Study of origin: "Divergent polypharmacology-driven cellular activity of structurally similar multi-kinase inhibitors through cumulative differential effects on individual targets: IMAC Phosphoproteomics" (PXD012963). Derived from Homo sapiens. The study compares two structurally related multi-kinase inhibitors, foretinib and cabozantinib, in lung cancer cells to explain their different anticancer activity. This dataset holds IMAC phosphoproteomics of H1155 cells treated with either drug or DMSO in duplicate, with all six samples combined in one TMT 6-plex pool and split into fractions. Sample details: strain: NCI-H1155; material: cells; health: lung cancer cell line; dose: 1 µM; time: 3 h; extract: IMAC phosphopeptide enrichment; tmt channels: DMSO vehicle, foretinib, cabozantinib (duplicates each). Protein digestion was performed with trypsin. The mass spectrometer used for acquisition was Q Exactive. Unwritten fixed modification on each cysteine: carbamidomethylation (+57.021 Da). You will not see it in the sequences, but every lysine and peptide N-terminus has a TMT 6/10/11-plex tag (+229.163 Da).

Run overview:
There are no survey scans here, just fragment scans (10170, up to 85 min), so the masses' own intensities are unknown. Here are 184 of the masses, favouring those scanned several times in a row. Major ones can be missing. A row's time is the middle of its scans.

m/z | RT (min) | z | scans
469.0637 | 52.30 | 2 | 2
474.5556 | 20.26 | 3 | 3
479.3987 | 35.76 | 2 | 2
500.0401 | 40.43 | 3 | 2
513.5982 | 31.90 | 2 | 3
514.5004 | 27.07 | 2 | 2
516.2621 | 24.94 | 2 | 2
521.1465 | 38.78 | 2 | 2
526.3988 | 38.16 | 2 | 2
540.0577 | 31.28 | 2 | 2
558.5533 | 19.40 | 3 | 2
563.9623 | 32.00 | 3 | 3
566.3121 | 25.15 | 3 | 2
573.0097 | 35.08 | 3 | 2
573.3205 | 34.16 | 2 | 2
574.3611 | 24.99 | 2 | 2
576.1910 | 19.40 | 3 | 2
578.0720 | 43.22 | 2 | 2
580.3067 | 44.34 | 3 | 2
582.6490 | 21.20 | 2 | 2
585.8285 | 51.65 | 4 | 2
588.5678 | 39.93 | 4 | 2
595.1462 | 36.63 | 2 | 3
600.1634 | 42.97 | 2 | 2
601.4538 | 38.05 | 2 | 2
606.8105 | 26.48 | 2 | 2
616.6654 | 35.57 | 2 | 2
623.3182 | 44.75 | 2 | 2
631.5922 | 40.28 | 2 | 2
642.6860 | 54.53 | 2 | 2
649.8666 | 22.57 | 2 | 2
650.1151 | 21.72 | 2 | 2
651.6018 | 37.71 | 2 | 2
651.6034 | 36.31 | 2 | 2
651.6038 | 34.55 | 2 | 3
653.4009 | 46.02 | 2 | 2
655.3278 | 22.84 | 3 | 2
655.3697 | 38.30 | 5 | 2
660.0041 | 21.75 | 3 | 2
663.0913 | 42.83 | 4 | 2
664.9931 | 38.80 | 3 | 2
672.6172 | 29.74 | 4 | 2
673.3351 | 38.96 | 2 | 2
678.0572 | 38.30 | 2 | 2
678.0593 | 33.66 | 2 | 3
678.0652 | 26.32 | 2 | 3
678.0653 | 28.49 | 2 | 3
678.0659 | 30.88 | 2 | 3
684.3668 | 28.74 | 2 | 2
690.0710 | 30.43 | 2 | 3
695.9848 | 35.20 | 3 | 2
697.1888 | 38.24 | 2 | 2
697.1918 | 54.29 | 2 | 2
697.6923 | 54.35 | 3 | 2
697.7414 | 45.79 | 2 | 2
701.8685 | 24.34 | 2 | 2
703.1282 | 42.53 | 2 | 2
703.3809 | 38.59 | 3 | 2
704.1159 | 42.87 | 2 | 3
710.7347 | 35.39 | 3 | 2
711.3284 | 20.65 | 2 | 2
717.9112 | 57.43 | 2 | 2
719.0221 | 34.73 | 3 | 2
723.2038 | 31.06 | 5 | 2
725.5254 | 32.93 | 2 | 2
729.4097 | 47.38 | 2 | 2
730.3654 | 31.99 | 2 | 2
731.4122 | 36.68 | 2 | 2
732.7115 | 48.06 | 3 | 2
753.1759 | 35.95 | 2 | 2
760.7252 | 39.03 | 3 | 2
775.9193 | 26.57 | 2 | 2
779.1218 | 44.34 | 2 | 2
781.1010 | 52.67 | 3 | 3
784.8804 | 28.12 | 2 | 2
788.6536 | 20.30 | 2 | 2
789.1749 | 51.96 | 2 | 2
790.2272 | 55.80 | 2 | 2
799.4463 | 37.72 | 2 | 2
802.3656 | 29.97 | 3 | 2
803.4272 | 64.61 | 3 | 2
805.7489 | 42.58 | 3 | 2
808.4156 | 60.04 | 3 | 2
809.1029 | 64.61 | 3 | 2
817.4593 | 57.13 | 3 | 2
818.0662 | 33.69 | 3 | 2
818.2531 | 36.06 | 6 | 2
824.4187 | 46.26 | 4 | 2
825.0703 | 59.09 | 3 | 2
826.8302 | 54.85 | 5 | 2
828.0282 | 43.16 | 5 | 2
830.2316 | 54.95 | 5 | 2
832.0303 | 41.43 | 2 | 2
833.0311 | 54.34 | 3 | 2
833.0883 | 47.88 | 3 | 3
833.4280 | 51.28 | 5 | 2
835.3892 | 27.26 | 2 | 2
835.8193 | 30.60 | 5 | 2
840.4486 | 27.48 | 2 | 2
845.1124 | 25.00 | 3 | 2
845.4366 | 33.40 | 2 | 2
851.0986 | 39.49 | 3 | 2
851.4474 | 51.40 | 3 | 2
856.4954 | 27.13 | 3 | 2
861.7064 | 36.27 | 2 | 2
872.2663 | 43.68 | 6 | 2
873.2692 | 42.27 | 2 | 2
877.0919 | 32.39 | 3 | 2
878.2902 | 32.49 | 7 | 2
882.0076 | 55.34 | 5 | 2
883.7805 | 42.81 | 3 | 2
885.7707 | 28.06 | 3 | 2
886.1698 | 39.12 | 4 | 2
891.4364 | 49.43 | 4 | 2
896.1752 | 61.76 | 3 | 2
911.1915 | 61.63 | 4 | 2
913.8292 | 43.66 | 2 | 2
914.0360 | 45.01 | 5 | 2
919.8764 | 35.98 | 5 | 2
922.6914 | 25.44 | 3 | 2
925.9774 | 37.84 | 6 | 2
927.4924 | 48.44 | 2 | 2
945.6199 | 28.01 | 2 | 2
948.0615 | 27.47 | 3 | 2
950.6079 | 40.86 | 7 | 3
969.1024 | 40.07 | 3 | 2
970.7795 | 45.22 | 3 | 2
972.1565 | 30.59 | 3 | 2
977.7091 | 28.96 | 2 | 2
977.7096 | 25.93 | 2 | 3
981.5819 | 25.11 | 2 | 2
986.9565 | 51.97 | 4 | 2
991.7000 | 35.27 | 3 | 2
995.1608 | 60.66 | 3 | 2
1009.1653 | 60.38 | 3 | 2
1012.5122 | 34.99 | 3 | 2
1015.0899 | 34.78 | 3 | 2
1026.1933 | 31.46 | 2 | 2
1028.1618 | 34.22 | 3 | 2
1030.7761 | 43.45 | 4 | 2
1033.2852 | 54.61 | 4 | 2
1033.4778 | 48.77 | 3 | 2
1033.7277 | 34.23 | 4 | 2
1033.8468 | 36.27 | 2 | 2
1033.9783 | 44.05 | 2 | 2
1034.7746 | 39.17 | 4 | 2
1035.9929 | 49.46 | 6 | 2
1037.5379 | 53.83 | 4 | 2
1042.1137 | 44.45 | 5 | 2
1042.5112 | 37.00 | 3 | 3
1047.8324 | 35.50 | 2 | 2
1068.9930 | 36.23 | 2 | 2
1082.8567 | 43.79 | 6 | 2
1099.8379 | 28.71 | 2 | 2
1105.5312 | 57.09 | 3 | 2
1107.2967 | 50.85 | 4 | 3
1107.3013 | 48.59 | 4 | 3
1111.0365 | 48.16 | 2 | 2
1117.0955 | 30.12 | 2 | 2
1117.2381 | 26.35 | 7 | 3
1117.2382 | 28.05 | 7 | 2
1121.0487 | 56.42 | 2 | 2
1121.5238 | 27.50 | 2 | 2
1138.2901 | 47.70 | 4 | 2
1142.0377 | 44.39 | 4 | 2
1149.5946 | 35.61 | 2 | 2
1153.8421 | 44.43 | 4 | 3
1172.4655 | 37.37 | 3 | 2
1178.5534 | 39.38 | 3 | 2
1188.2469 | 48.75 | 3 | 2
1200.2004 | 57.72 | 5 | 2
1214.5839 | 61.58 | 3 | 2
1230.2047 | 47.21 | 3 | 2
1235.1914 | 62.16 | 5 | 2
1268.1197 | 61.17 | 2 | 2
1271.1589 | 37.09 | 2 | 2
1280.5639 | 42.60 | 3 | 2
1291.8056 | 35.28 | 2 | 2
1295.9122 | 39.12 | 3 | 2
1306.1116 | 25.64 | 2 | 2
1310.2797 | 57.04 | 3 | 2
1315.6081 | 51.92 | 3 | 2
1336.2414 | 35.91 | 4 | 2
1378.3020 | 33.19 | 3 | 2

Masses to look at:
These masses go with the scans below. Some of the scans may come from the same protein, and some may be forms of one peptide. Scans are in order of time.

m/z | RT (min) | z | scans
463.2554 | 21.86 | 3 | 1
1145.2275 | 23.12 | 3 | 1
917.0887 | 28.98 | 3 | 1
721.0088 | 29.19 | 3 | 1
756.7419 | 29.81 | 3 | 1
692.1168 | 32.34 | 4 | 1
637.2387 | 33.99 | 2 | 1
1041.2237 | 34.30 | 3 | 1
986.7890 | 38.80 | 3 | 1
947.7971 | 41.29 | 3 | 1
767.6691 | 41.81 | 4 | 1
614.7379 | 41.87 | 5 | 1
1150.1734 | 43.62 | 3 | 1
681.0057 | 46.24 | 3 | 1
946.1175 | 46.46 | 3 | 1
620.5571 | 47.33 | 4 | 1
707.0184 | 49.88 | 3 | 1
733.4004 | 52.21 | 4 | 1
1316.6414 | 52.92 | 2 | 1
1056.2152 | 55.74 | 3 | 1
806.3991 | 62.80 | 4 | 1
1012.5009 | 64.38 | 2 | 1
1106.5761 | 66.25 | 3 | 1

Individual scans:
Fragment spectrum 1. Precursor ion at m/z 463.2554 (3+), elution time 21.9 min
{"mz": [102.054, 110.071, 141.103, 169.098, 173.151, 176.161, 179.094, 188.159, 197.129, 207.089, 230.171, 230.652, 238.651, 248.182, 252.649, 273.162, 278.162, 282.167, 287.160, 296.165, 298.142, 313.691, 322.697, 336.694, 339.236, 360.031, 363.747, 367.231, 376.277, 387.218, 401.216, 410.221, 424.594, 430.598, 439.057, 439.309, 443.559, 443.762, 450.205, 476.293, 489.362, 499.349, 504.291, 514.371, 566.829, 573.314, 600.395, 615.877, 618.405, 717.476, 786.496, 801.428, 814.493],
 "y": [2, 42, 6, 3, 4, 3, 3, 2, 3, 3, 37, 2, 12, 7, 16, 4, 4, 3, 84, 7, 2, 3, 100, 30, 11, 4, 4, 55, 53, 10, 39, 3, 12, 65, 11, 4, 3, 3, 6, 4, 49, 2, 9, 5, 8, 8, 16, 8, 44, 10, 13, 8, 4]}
Matches: {"HHS[Phospho]VEIK": "almost certain, 99%"}
From: Scaffold attachment factor B2 (SAFB2, Q14151)
Identified fragments: 102.054 imm(E), 110.071 imm(H), 230.171 intact tag, 252.649 b_2++, 287.160 b_3-H3PO4++, 336.694 b_4-H3PO4++, 339.236 a_1, 367.231 b_1, 376.277 y_1, 401.216 b_5-H3PO4++, 430.598 p-H3PO4+++, 450.205 b_5++, 476.293 a_2, 489.362 y_2, 504.291 b_2, 573.314 b_3-H3PO4, 600.395 y_3-H2O, 618.405 y_3, 717.476 y_4, 786.496 y_5-H3PO4, 801.428 b_5-H3PO4

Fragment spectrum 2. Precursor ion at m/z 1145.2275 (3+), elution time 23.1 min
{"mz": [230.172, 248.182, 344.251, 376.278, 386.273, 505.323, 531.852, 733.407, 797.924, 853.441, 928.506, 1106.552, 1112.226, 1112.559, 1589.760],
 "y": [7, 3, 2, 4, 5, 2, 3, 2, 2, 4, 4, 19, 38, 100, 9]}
Matches: {"RPTETNPVTSNS[Phospho]DEECNETVKEK with an M+2 precursor": "less likely, 35%", "RPTETNPVTS[Phospho]NSDEECNETVKEK with an M+2 precursor": "less likely, 30%", "RPTETNPVT[Phospho]SNSDEECNETVKEK with an M+2 precursor": "less likely, 15%"}
From: Transcriptional regulator ATRX (ATRX, P46100)
Identified fragments for the leading candidate: 230.172 intact tag, 376.278 y_1, 386.273 b_1, 505.323 y_2, 531.852 y_5++, 733.407 y_8++, 797.924 y_9++, 853.441 y_10-H2O++, 928.506 b_6

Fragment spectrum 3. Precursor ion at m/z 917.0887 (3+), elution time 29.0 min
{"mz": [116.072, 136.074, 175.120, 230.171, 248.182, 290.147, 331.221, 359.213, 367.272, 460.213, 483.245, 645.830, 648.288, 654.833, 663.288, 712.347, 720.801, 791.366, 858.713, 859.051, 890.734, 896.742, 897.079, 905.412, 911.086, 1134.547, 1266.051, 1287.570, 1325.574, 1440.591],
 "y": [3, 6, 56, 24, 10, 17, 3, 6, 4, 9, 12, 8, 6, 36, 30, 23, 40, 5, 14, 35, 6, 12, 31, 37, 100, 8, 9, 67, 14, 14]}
Matches: {"ECERDYQDDTLELYNREDR with an M+1 precursor": "highly likely, 90%"}
From: YLP motif-containing protein 1 (YLPM1, P49750)
Identified fragments: 175.120 y_1, 230.171 intact tag, 290.147 y_2, 331.221 a_1, 359.213 b_1, 460.213 b_5++, 483.245 y_7++, 645.830 y_10-H2O++, 648.288 b_3, 654.833 y_10++, 663.288 b_8++, 712.347 y_11++, 720.801 b_9++, 911.086 p-NH3+++, 1287.570 b_18++, 1325.574 b_8, 1440.591 b_9

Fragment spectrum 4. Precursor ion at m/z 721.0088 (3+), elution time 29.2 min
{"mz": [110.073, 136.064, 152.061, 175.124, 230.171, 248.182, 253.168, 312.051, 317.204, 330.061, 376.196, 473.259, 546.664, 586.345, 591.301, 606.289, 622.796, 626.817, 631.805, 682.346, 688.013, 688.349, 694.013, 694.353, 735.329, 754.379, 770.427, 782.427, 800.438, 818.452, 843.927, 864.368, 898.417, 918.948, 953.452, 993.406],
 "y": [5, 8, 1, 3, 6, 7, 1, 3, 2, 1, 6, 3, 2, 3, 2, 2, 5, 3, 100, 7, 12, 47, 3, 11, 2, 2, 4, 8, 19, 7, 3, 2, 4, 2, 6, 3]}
Matches: {"SS[Phospho]SLVDIREEETEGGSR with an M+1 precursor": "about even, 50%", "SSS[Phospho]LVDIREEETEGGSR with an M+1 precursor": "about even, 45%"}
From: Alsin (ALS2, Q96Q42)
Identified fragments for the leading candidate: 230.171 intact tag, 317.204 b_1, 376.196 y_4, 473.259 b_3-H3PO4, 586.345 b_4-H3PO4, 606.289 y_6, 622.796 y_11-H2O++, 631.805 y_11++, 688.013 p-H3PO4+++, 688.349 p-H3PO4+++ isotope, 735.329 y_7, 800.438 b_6-H3PO4, 843.927 b_13-H3PO4++, 864.368 y_8, 898.417 b_6, 993.406 y_9

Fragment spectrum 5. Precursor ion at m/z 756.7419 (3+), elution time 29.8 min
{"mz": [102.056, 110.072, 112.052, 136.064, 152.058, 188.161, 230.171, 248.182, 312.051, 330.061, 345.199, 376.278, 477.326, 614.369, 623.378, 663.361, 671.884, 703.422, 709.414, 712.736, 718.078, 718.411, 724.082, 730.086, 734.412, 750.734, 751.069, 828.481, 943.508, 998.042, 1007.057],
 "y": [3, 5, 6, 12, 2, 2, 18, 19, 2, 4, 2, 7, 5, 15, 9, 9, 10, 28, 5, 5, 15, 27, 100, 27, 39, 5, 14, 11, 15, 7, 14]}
Matches: {"DRVLDDVSIRS[Phospho]PETK": "highly likely, 85%", "DRVLDDVS[Phospho]IRSPETK": "less likely, 5%"}
From: Nucleosome-remodeling factor subunit BPTF (BPTF, Q12830)
Identified fragments for the leading candidate: 102.056 imm(E), 230.171 intact tag, 345.199 b_1, 376.278 y_1, 477.326 y_2, 614.369 y_9-H3PO4++, 663.361 y_9++, 671.884 y_10-H3PO4++, 703.422 y_4, 724.082 p-H3PO4+++, 734.412 b_11-H3PO4++, 750.734 p-H2O+++, 751.069 p-NH3+++, 828.481 b_5, 943.508 b_6

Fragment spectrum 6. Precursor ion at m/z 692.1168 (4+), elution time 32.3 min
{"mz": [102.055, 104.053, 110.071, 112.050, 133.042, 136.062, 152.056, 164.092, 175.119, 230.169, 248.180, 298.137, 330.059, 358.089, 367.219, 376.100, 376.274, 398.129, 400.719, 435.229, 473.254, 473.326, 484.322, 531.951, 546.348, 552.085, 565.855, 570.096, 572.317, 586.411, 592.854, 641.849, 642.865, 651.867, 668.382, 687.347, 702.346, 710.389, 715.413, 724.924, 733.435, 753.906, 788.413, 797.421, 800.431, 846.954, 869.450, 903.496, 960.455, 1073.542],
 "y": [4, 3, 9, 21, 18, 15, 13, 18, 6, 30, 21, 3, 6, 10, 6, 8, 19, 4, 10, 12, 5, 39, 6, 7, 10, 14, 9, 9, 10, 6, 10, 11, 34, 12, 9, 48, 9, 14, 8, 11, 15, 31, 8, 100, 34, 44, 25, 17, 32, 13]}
Matches: {"QDVDLCLVSSCEYKHPK": "almost certain, 99%"}
From: Microtubule-associated protein 1B (MAP1B, P46821)
Identified fragments: 102.055 imm(E), 110.071 imm(H), 133.042 imm(C(cam)), 230.169 intact tag, 376.274 y_1, 473.254 b_2, 473.326 y_2, 484.322 y_4++, 531.951 y_9+++, 565.855 y_5++, 572.317 b_3, 687.347 b_4, 710.389 y_7++, 753.906 y_8++, 788.413 y_9-H2O++, 797.421 y_9++, 800.431 b_5, 846.954 y_10++, 903.496 y_11++, 960.455 b_6, 1073.542 b_7

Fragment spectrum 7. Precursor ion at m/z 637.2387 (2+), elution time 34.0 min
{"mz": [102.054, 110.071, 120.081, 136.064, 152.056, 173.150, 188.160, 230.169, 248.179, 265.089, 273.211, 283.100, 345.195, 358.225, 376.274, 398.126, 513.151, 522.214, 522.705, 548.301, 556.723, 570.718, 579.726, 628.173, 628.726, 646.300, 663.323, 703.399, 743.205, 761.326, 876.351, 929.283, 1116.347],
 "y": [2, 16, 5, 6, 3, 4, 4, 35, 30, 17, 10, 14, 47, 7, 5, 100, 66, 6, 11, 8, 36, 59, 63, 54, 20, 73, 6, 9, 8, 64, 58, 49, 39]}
Matches: {"DWDDDQND, carrying a sodium ion in place of a proton (+21.982 Da) at an undetermined site": "highly likely, 90%"}
From: T-complex protein 1 subunit theta (CCT8, P50990)
Identified fragments: 230.169 intact tag, 345.195 b_1, 398.126 y_3, 513.151 y_4, 628.173 y_5, 628.726 p-NH3++, 646.300 b_3, 743.205 y_6, 761.326 b_4, 876.351 b_5, 929.283 y_7

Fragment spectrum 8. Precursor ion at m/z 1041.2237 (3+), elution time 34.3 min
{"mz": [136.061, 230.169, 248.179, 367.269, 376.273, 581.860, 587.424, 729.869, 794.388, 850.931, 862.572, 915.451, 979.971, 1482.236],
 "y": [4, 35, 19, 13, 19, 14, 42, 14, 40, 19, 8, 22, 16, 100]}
Matches: {"KPEEEEEEELEETAQEKK with an M+1 precursor": "highly likely, 95%"}
From: U3 small nucleolar RNA-interacting protein 2 (RRP9, O43818)
Identified fragments: 230.169 intact tag, 367.269 y_2++, 376.273 y_1, 581.860 y_6++, 587.424 b_1, 729.869 b_8++, 794.388 b_9++, 850.931 b_10++, 862.572 y_3, 915.451 b_11++, 979.971 b_12++

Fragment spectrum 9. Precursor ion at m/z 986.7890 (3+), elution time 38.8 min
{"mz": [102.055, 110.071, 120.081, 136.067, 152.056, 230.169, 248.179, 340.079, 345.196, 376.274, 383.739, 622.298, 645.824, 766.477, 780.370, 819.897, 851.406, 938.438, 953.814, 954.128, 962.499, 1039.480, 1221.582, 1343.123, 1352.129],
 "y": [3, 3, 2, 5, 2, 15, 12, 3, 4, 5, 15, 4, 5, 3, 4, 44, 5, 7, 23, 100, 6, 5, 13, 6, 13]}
Matches: {"DYNASASTIS[Phospho]PPSSMEEDKFSR with an M+1 precursor": "highly likely, 90%"}
From: Microtubule-associated protein 1B (MAP1B, P46821)
Identified fragments: 102.055 imm(E), 120.081 imm(F), 230.169 intact tag, 345.196 b_1, 383.739 y_4++, 622.298 b_3, 766.477 y_4, 780.370 b_5, 819.897 y_12++, 851.406 b_6, 938.438 b_7, 1039.480 b_8, 1221.582 b_10-H3PO4, 1343.123 b_21-H3PO4++

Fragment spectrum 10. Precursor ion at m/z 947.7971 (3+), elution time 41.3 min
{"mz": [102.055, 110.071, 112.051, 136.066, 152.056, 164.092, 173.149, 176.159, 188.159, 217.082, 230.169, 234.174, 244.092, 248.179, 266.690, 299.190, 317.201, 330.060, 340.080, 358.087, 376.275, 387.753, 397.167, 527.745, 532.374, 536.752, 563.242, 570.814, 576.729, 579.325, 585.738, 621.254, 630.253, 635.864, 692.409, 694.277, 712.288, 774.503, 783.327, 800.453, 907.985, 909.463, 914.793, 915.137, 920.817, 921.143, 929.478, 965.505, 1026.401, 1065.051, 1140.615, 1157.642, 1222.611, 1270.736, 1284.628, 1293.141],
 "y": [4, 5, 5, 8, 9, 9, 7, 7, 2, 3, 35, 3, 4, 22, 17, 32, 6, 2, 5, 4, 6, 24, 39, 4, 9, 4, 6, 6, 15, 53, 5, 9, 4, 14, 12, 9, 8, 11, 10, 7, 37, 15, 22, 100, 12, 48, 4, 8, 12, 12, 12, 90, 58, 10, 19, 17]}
Matches: {"S[Phospho]PSMAQDSGASELLPNGDLEKR with an M+1 precursor": "almost certain, 99%"}
From: DNA (cytosine-5)-methyltransferase 3A (DNMT3A, Q9Y6K1)
Identified fragments: 102.055 imm(E), 217.082 internal SE, 230.169 intact tag, 244.092 internal QD, 266.690 y_2++, 387.753 y_4++, 397.167 b_1, 532.374 y_2, 563.242 b_3-H2O, 570.814 y_8-NH3++, 579.325 y_8++, 630.253 internal PSMAQD, 635.864 y_9++, 692.409 y_10++, 694.277 b_4-H2O, 712.288 b_4, 774.503 y_4, 783.327 b_5, 907.985 y_15++, 965.505 y_16++, 1065.051 y_18++, 1140.615 y_8-NH3, 1157.642 y_8, 1222.611 y_21++, 1270.736 y_9

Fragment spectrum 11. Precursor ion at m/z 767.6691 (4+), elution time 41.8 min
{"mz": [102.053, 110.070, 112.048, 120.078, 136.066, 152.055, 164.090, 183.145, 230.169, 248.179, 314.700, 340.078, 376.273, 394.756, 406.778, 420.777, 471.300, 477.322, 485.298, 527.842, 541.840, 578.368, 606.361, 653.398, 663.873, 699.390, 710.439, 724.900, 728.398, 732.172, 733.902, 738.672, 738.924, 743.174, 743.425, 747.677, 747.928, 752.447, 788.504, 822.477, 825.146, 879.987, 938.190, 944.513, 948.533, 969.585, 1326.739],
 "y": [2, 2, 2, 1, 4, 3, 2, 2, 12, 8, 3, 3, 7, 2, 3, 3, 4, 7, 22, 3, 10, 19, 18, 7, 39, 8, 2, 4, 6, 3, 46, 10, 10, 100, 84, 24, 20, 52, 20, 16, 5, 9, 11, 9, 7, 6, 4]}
Matches: {"LREVIEIEDAS[Phospho]PTKCPITTK": "almost certain, 99%"}
From: Transcriptional regulator ATRX (ATRX, P46100)
Identified fragments: 230.169 intact tag, 314.700 b_3++, 376.273 y_1, 394.756 y_5++, 420.777 b_5++, 477.322 y_2, 485.298 b_6++, 541.840 b_7++, 578.368 y_3, 606.361 b_8++, 653.398 y_7++, 663.873 b_9++, 699.390 b_10++, 710.439 b_4-NH3, 733.902 b_11-H3PO4++, 743.174 p-H3PO4++++, 743.425 p-H3PO4++++ isotope, 752.447 y_9++, 788.504 y_5, 822.477 y_11-H3PO4++, 879.987 y_12-H3PO4++, 944.513 y_13-H3PO4++, 948.533 y_6, 969.585 b_6, 1326.739 b_9

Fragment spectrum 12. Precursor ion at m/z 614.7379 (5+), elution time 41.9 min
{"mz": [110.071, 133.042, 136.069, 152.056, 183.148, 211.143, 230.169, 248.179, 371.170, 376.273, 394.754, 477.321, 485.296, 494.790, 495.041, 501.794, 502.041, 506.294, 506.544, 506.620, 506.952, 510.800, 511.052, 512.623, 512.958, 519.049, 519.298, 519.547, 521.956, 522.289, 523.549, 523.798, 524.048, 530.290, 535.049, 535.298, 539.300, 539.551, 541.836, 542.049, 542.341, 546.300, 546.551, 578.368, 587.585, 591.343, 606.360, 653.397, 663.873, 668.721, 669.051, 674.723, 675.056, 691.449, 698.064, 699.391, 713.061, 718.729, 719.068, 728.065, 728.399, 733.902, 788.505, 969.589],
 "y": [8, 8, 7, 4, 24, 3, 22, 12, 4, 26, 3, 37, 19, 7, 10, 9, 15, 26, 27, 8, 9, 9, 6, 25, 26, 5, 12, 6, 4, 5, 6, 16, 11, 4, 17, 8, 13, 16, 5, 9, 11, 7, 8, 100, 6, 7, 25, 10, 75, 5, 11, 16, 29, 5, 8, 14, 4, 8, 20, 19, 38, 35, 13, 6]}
Matches: {"LREVIEIEDAS[Phospho]PTKCPITTK with an M+2 precursor": "almost certain, 98%"}
From: Transcriptional regulator ATRX (ATRX, P46100)
Identified fragments: 133.042 imm(C(cam)), 230.169 intact tag, 371.170 internal CPI, 376.273 y_1, 394.754 y_5++, 477.321 y_2, 485.296 b_6++, 541.836 b_7++, 542.341 b_7++ isotope, 578.368 y_3, 606.360 b_8++, 653.397 y_7++, 663.873 b_9++, 691.449 y_4, 699.391 b_10++, 733.902 b_11-H3PO4++, 788.505 y_5, 969.589 b_6

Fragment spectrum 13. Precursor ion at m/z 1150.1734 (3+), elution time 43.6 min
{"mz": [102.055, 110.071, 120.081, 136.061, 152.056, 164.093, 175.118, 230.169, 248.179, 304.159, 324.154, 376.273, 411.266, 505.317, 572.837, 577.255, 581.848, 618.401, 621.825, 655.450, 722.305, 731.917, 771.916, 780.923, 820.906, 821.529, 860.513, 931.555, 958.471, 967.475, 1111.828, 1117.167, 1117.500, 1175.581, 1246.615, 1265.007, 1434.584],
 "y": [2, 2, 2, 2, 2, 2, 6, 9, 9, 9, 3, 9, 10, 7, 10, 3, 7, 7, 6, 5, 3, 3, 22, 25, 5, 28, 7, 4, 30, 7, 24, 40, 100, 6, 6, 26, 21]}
Matches: {"LRRPS[Phospho]PPEPWDEEDGASCSTFFGSEER with an M+1 precursor": "highly likely, 90%"}
From: PHD and RING finger domain-containing protein 1 (PHRF1, Q9P1Y6)
Identified fragments: 102.055 imm(E), 120.081 imm(F), 175.118 y_1, 230.169 intact tag, 304.159 y_2, 324.154 internal PPE, 411.266 b_5-H3PO4++, 572.837 b_8-H3PO4++, 577.255 y_5, 621.825 b_8++, 655.450 b_3, 722.305 internal PPEPWD, 771.916 b_11-H3PO4++, 820.906 b_11++, 821.529 b_5-H3PO4, 958.471 b_14-H3PO4++, 1117.167 p-H3PO4+++, 1117.500 p-H3PO4+++ isotope, 1265.007 y_22++, 1434.584 y_13

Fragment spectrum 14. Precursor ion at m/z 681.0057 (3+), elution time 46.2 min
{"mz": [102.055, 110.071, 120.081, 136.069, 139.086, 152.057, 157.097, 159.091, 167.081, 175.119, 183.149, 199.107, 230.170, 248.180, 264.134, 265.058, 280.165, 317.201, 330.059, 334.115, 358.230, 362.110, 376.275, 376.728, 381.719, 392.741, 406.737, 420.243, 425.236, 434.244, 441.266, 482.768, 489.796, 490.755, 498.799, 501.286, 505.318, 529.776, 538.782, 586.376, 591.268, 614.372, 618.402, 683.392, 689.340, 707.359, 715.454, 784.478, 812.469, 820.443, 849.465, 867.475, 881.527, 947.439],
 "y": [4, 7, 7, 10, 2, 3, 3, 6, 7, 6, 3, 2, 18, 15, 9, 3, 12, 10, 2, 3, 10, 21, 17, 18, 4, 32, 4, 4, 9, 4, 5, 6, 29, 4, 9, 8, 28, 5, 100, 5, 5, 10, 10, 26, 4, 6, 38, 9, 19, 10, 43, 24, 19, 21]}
Matches: {"SPSLS[Phospho]PSPPS[Phospho]PLEK": "highly likely, 95%"}
From: Microtubule-associated protein 1B (MAP1B, P46821)
Identified fragments: 102.055 imm(E), 230.170 intact tag, 265.058 internal S[Phospho]P, 317.201 b_1, 358.230 y_4++, 362.110 internal PPS[Phospho], 376.275 y_1, 392.741 y_5-H3PO4++, 441.266 y_6-H3PO4++, 489.796 y_7-H3PO4++, 501.286 b_3, 505.318 y_2, 529.776 y_7-H2O++, 538.782 y_7++, 586.376 a_4, 614.372 b_4, 618.402 y_3, 683.392 b_5-H3PO4, 715.454 y_4, 784.478 y_5-H3PO4, 867.475 b_7-H3PO4, 881.527 y_6-H3PO4, 947.439 b_7-H2O

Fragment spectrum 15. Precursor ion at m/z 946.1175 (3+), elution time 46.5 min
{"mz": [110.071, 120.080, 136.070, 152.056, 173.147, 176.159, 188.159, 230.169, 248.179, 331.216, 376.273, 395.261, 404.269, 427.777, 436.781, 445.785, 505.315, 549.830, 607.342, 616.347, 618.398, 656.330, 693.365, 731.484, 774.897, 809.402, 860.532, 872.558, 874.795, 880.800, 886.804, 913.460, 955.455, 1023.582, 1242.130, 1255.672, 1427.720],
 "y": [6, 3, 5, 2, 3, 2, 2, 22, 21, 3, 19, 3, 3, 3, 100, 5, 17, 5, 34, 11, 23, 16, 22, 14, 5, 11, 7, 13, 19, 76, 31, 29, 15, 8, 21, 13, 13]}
Matches: {"TTKT[Phospho]PEDGDYS[Phospho]YEIIEK": "almost certain, 98%"}
From: Microtubule-associated protein 1B (MAP1B, P46821)
Identified fragments: 230.169 intact tag, 331.216 b_1, 376.273 y_1, 395.261 b_3++, 404.269 a_2, 436.781 b_4-H3PO4++, 505.315 y_2, 549.830 b_6-H3PO4++, 607.342 b_7-H3PO4++, 618.398 y_3, 656.330 b_7++, 693.365 b_9-H3PO4++, 731.484 y_4, 774.897 b_10-H3PO4++, 860.532 y_5, 872.558 b_4-H3PO4, 913.460 p-H3PO4+++, 1023.582 y_6, 1255.672 y_8-H3PO4, 1427.720 y_10-H3PO4

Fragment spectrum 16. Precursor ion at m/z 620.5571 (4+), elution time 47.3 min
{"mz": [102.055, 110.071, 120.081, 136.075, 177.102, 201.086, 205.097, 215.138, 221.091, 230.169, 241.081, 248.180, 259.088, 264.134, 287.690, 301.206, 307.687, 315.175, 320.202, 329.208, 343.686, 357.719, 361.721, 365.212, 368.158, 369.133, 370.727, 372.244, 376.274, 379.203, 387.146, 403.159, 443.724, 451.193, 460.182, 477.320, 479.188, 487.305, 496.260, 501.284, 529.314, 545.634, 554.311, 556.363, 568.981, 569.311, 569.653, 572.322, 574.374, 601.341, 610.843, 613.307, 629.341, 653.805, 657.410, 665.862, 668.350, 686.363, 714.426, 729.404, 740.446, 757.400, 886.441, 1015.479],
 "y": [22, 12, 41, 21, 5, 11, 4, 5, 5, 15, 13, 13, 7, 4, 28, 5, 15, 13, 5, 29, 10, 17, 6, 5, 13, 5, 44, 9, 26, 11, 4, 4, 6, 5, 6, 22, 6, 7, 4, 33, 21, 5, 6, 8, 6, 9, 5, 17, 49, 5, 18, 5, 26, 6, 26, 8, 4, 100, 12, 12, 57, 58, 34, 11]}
Matches: {"AAEAGGAEEQYGFLTT[Phospho]PTK": "almost certain, 99%"}
From: Microtubule-associated protein 1B (MAP1B, P46821)
Identified fragments: 102.055 imm(E), 120.081 imm(F), 136.075 imm(Y), 177.102 internal GF-CO, 201.086 internal AE, 205.097 internal GF, 215.138 internal LT, 221.091 internal YG, 230.169 intact tag, 241.081 internal EE-H2O, 259.088 internal EE, 287.690 y_3++, 301.206 b_1, 329.208 y_4-H3PO4++, 368.158 internal YGF, 372.244 b_2, 376.274 y_1, 387.146 internal EEQ, 477.320 y_2, 501.284 b_3, 554.311 b_4-H2O, 556.363 y_3-H2O, 572.322 b_4, 574.374 y_3, 629.341 b_5, 657.410 y_4-H3PO4, 668.350 b_6-H2O, 686.363 b_6, 729.404 a_7, 757.400 b_7, 886.441 b_8, 1015.479 b_9

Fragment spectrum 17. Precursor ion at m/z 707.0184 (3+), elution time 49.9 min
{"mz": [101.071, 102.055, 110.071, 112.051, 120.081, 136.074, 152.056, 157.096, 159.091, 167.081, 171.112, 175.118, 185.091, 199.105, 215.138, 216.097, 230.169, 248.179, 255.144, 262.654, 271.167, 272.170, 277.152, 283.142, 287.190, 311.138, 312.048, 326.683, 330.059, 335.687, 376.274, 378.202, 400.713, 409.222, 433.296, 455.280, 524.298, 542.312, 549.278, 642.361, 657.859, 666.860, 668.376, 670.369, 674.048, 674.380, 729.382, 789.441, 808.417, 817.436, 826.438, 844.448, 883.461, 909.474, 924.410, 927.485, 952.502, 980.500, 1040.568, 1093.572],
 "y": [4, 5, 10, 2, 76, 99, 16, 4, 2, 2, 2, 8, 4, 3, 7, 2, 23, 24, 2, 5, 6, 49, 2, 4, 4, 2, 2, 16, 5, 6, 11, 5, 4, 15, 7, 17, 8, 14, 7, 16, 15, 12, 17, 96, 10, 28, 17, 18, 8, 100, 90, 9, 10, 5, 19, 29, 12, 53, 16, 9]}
Matches: {"GPASQFYITPSTSLS[Phospho]PR with an M+1 precursor": "highly likely, 85%", "GPASQFYITPSTS[Phospho]LSPR with an M+1 precursor": "less likely, 10%"}
From: YLP motif-containing protein 1 (YLPM1, P49750)
Identified fragments for the leading candidate: 101.071 imm(Q), 120.081 imm(F), 136.074 imm(Y), 157.096 internal PS-CO, 167.081 internal PS-H2O, 171.112 internal TP-CO, 175.118 y_1, 185.091 internal PS, 199.105 internal TP, 215.138 internal IT, 216.097 internal SQ, 230.169 intact tag, 255.144 y_2-NH3, 272.170 y_2, 277.152 internal YI, 287.190 b_1, 311.138 y_5-H2O++, 378.202 internal YIT, 455.280 b_3, 524.298 b_4-H2O, 542.312 b_4, 670.369 b_5, 729.382 y_7-H3PO4, 789.441 a_6, 817.436 b_6, 826.438 y_8-H3PO4, 924.410 y_8, 927.485 y_9-H3PO4, 952.502 a_7, 980.500 b_7, 1040.568 y_10-H3PO4, 1093.572 b_8

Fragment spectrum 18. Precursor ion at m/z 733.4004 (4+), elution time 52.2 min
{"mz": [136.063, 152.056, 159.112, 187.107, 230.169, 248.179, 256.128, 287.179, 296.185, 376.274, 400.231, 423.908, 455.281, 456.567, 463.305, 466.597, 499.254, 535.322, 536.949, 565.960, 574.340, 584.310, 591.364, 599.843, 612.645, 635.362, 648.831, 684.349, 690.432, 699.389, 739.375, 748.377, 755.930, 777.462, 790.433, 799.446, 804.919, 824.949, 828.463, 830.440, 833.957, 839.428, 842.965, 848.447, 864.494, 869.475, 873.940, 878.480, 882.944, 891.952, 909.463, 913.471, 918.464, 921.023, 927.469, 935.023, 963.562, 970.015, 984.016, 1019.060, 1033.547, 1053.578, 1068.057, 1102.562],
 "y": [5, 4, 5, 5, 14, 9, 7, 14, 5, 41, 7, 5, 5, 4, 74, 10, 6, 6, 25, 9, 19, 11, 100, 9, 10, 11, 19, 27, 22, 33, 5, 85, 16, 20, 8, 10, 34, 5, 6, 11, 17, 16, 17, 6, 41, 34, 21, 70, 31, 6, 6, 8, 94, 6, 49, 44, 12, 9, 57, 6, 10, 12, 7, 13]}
Matches: {"GVS[Phospho]QEKEAQISSAIVSSVQSK with an M+1 precursor": "almost certain, 99%"}
From: Splicing factor, suppressor of white-apricot homolog (SFSWAP, Q12872)
Identified fragments: 159.112 internal VS-CO, 187.107 internal VS, 230.169 intact tag, 287.179 y_3-H2O++, 296.185 y_3++, 376.274 y_1, 455.281 b_3-H3PO4, 463.305 y_2, 535.322 b_6-H3PO4++, 574.340 y_9++, 584.310 b_6++, 591.364 y_3, 599.843 b_7-H3PO4++, 635.362 b_8-H3PO4++, 648.831 b_7++, 684.349 b_8++, 690.432 y_4, 699.389 b_9-H3PO4++, 739.375 b_9-H2O++, 748.377 b_9++, 755.930 b_10-H3PO4++, 777.462 y_5, 799.446 b_11-H3PO4++, 804.919 b_10++, 839.428 b_11-H2O++, 842.965 b_12-H3PO4++, 864.494 y_6, 878.480 b_13-H3PO4++, 882.944 b_12-H2O++, 891.952 b_12++, 918.464 b_13-H2O++, 927.469 b_13++, 935.023 b_14-H3PO4++, 963.562 y_7, 984.016 b_14++, 1033.547 b_15++, 1068.057 b_16-H2O++

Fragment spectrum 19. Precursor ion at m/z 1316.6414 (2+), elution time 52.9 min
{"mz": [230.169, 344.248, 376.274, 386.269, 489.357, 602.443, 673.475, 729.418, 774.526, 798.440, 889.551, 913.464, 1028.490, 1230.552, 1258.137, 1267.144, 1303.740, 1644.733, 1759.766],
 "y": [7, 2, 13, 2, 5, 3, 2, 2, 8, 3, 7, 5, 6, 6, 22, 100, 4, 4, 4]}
Matches: {"RGTGQS[Phospho]DDSDIWDDTALIK with an M+1 precursor": "highly likely, 95%"}
From: Survival motor neuron protein (SMN1, Q16637)
Identified fragments: 230.169 intact tag, 376.274 y_1, 386.269 b_1, 489.357 y_2, 602.443 y_3, 673.475 y_4, 729.418 b_5, 774.526 y_5, 798.440 b_6-H3PO4, 889.551 y_6, 913.464 b_7-H3PO4, 1028.490 b_8-H3PO4, 1230.552 b_10-H3PO4, 1267.144 p-H3PO4++, 1303.740 y_9, 1644.733 b_13-H3PO4, 1759.766 b_14-H3PO4

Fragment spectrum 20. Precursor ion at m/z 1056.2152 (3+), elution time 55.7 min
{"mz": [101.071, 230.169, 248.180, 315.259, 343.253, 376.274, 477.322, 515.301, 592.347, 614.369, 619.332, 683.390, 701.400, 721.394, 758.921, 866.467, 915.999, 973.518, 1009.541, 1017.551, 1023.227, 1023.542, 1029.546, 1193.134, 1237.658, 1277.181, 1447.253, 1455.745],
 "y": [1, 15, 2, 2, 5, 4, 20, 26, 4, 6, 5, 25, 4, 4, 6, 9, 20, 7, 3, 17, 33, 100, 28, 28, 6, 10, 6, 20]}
Matches: {"LGDVS[Phospho]PTQIDVSQFGSFKEDTK with an M+1 precursor": "more likely than not, 80%", "LGDVSPT[Phospho]QIDVSQFGSFKEDTK with an M+1 precursor": "less likely, 15%"}
From: Microtubule-associated protein 1B (MAP1B, P46821)
Identified fragments for the leading candidate: 101.071 imm(Q), 230.169 intact tag, 315.259 a_1, 343.253 b_1, 376.274 y_1, 477.322 y_2, 515.301 b_3, 592.347 y_3, 614.369 b_4, 683.390 b_5-H3PO4, 721.394 y_4, 758.921 y_9++, 866.467 y_11++, 915.999 y_12++, 973.518 y_13++, 1009.541 b_8-H3PO4, 1023.227 p-H3PO4+++, 1193.134 y_17++, 1237.658 b_10-H3PO4, 1277.181 y_19-H3PO4++

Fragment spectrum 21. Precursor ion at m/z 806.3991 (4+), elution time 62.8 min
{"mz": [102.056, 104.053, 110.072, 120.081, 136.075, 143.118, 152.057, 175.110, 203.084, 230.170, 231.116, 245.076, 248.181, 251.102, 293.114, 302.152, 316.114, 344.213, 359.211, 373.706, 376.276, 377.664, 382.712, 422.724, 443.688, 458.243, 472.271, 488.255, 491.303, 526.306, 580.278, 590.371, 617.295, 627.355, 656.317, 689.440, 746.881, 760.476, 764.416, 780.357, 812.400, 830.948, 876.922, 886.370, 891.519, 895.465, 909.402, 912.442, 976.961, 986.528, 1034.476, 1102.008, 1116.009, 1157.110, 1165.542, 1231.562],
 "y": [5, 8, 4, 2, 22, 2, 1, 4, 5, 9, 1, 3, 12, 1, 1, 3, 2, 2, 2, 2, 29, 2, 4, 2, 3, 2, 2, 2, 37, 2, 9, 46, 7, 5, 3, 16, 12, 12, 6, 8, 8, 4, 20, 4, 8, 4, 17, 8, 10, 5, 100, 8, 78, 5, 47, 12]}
Matches: {"EEEYEPEKMEAEDYVMAVVDK with an M+2 precursor": "almost certain, 99%"}
From: Microtubule-associated protein 1B (MAP1B, P46821)
Identified fragments: 102.056 imm(E), 104.053 imm(M), 136.075 imm(Y), 203.084 internal MA, 230.170 intact tag, 231.116 internal VM, 245.076 internal ED, 293.114 internal EY, 302.152 internal VMA, 316.114 internal AED, 359.211 b_1, 376.276 y_1, 488.255 b_2, 491.303 y_2, 590.371 y_3, 617.295 b_3, 689.440 y_4, 746.881 b_8++, 760.476 y_5, 780.357 b_4, 812.400 b_9++, 876.922 b_10++, 891.519 y_6, 909.402 b_5, 912.442 b_11++, 976.961 b_12++, 1034.476 b_13++, 1116.009 b_14++, 1165.542 b_15++

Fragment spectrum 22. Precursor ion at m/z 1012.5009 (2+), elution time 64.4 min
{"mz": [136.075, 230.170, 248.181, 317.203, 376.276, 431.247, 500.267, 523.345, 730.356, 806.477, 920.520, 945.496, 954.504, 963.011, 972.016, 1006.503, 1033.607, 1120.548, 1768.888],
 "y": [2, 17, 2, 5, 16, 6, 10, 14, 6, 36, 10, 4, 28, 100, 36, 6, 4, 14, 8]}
Matches: {"SNS[Phospho]TEYLNPWFK": "highly likely, 85%", "SNST[Phospho]EYLNPWFK": "less likely, 10%"}
From: Isoform 2 of Disintegrin and metalloproteinase domain-containing protein 22 (ADAM22, Q9P0K1-2)
Identified fragments for the leading candidate: 136.075 imm(Y), 230.170 intact tag, 317.203 b_1, 376.276 y_1, 431.247 b_2, 500.267 b_3-H3PO4, 523.345 y_2, 730.356 b_5-H3PO4, 806.477 y_4, 920.520 y_5, 1006.503 b_7-H3PO4, 1033.607 y_6, 1120.548 b_8-H3PO4

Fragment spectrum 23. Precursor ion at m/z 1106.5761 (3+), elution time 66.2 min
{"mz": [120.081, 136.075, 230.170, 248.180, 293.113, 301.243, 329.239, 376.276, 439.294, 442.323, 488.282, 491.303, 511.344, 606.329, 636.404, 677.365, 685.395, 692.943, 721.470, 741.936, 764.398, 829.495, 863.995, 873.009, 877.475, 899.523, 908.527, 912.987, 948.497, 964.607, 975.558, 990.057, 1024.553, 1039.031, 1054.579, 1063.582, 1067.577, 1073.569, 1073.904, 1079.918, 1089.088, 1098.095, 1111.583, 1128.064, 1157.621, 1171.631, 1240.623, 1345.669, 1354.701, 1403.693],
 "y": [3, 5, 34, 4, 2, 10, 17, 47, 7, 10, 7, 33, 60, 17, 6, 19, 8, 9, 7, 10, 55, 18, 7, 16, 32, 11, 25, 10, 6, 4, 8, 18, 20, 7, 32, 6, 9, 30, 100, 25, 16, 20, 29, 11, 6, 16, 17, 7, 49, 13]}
Matches: {"VLS[Phospho]PLRSPPLIGSESAYESFLSADDK with an M+1 precursor": "almost certain, 99%"}
From: Microtubule-associated protein 1B (MAP1B, P46821)
Identified fragments: 120.081 imm(F), 136.075 imm(Y), 230.170 intact tag, 293.113 internal YE, 301.243 a_1, 329.239 b_1, 376.276 y_1, 439.294 b_6-H3PO4++, 442.323 b_2, 488.282 b_6++, 491.303 y_2, 511.344 b_3-H3PO4, 606.329 y_3, 636.404 b_10-H3PO4++, 677.365 y_4, 685.395 b_10++, 692.943 b_11-H3PO4++, 741.936 b_11++, 764.398 y_5, 829.495 b_14-H3PO4++, 873.009 b_15-H3PO4++, 877.475 y_6, 908.527 b_16-H3PO4++, 912.987 b_15-H2O++, 964.607 b_7-H3PO4, 975.558 b_6, 990.057 b_17-H3PO4++, 1024.553 y_7, 1054.579 b_18-H3PO4++, 1098.095 b_19-H3PO4++, 1111.583 y_8, 1128.064 y_19++, 1171.631 b_20-H3PO4++, 1240.623 y_9, 1354.701 y_23++, 1403.693 y_10

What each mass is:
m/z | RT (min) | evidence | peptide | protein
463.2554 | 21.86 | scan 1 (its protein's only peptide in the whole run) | HHS[Phospho]VEIK | SAFB2 (rests on one peptide)
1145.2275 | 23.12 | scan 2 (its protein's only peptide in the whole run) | RPTETNPVTSNS[Phospho]DEECNETVKEK with an M+2 precursor (site uncertain) | ATRX (rests on one peptide)
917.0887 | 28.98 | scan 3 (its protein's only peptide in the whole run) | ECERDYQDDTLELYNREDR with an M+1 precursor | YLPM1 (rests on one peptide)
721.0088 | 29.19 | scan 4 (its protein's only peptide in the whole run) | SS[Phospho]SLVDIREEETEGGSR with an M+1 precursor (site uncertain) | ALS2 (rests on one peptide)
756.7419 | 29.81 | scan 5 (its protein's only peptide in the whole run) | DRVLDDVSIRS[Phospho]PETK (site uncertain) | BPTF (rests on one peptide)
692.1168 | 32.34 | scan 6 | QDVDLCLVSSCEYKHPK | MAP1B
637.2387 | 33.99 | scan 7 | DWDDDQND with a sodium ion in place of a proton (+21.982 Da); the site is not settled | CCT8
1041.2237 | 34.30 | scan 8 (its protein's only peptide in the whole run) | KPEEEEEEELEETAQEKK with an M+1 precursor | RRP9 (rests on one peptide)
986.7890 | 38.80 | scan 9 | DYNASASTIS[Phospho]PPSSMEEDKFSR with an M+1 precursor | MAP1B
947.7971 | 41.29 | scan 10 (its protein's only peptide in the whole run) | S[Phospho]PSMAQDSGASELLPNGDLEKR with an M+1 precursor | DNMT3A (rests on one peptide)
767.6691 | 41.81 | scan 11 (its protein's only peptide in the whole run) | LREVIEIEDAS[Phospho]PTKCPITTK | ATRX (rests on one peptide)
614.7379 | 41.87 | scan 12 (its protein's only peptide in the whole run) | LREVIEIEDAS[Phospho]PTKCPITTK with an M+2 precursor | ATRX (rests on one peptide)
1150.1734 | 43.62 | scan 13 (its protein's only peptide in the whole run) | LRRPS[Phospho]PPEPWDEEDGASCSTFFGSEER with an M+1 precursor | PHRF1 (rests on one peptide)
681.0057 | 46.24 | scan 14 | SPSLS[Phospho]PSPPS[Phospho]PLEK | MAP1B
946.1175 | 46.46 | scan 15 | TTKT[Phospho]PEDGDYS[Phospho]YEIIEK | MAP1B
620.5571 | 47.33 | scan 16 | AAEAGGAEEQYGFLTT[Phospho]PTK | MAP1B
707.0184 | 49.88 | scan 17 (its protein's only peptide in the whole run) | GPASQFYITPSTSLS[Phospho]PR with an M+1 precursor (site uncertain) | YLPM1 (rests on one peptide)
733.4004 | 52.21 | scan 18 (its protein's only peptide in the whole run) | GVS[Phospho]QEKEAQISSAIVSSVQSK with an M+1 precursor | SFSWAP (rests on one peptide)
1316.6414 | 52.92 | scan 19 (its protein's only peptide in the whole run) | RGTGQS[Phospho]DDSDIWDDTALIK with an M+1 precursor | SMN1 (rests on one peptide)
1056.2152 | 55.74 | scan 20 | LGDVS[Phospho]PTQIDVSQFGSFKEDTK with an M+1 precursor (site uncertain) | MAP1B
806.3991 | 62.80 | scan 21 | EEEYEPEKMEAEDYVMAVVDK with an M+2 precursor | MAP1B
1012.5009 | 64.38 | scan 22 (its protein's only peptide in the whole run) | SNS[Phospho]TEYLNPWFK (site uncertain) | ADAM22 (rests on one peptide)
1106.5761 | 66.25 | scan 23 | VLS[Phospho]PLRSPPLIGSESAYESFLSADDK with an M+1 precursor | MAP1B

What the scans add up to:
- Scans 2, 11 and 12: 2 peptides of Transcriptional regulator ATRX (ATRX, P46100). These scans cover residues 666-688 and 1517-1536 of its 2492 residues.
- Scans 3 and 17: 2 peptides of YLP motif-containing protein 1 (YLPM1, P49750). These scans cover residues 815-831 and 1229-1247 of its 2146 residues.
- Scans 6, 9, 14, 15, 16, 20, 21 and 23: 8 peptides of Microtubule-associated protein 1B (MAP1B, P46821). These scans cover residues 1031-1070, 1199-1220, 1256-1269, 1394-1419, 1497-1518, 1929-1945 and 2078-2094 of its 2468 residues.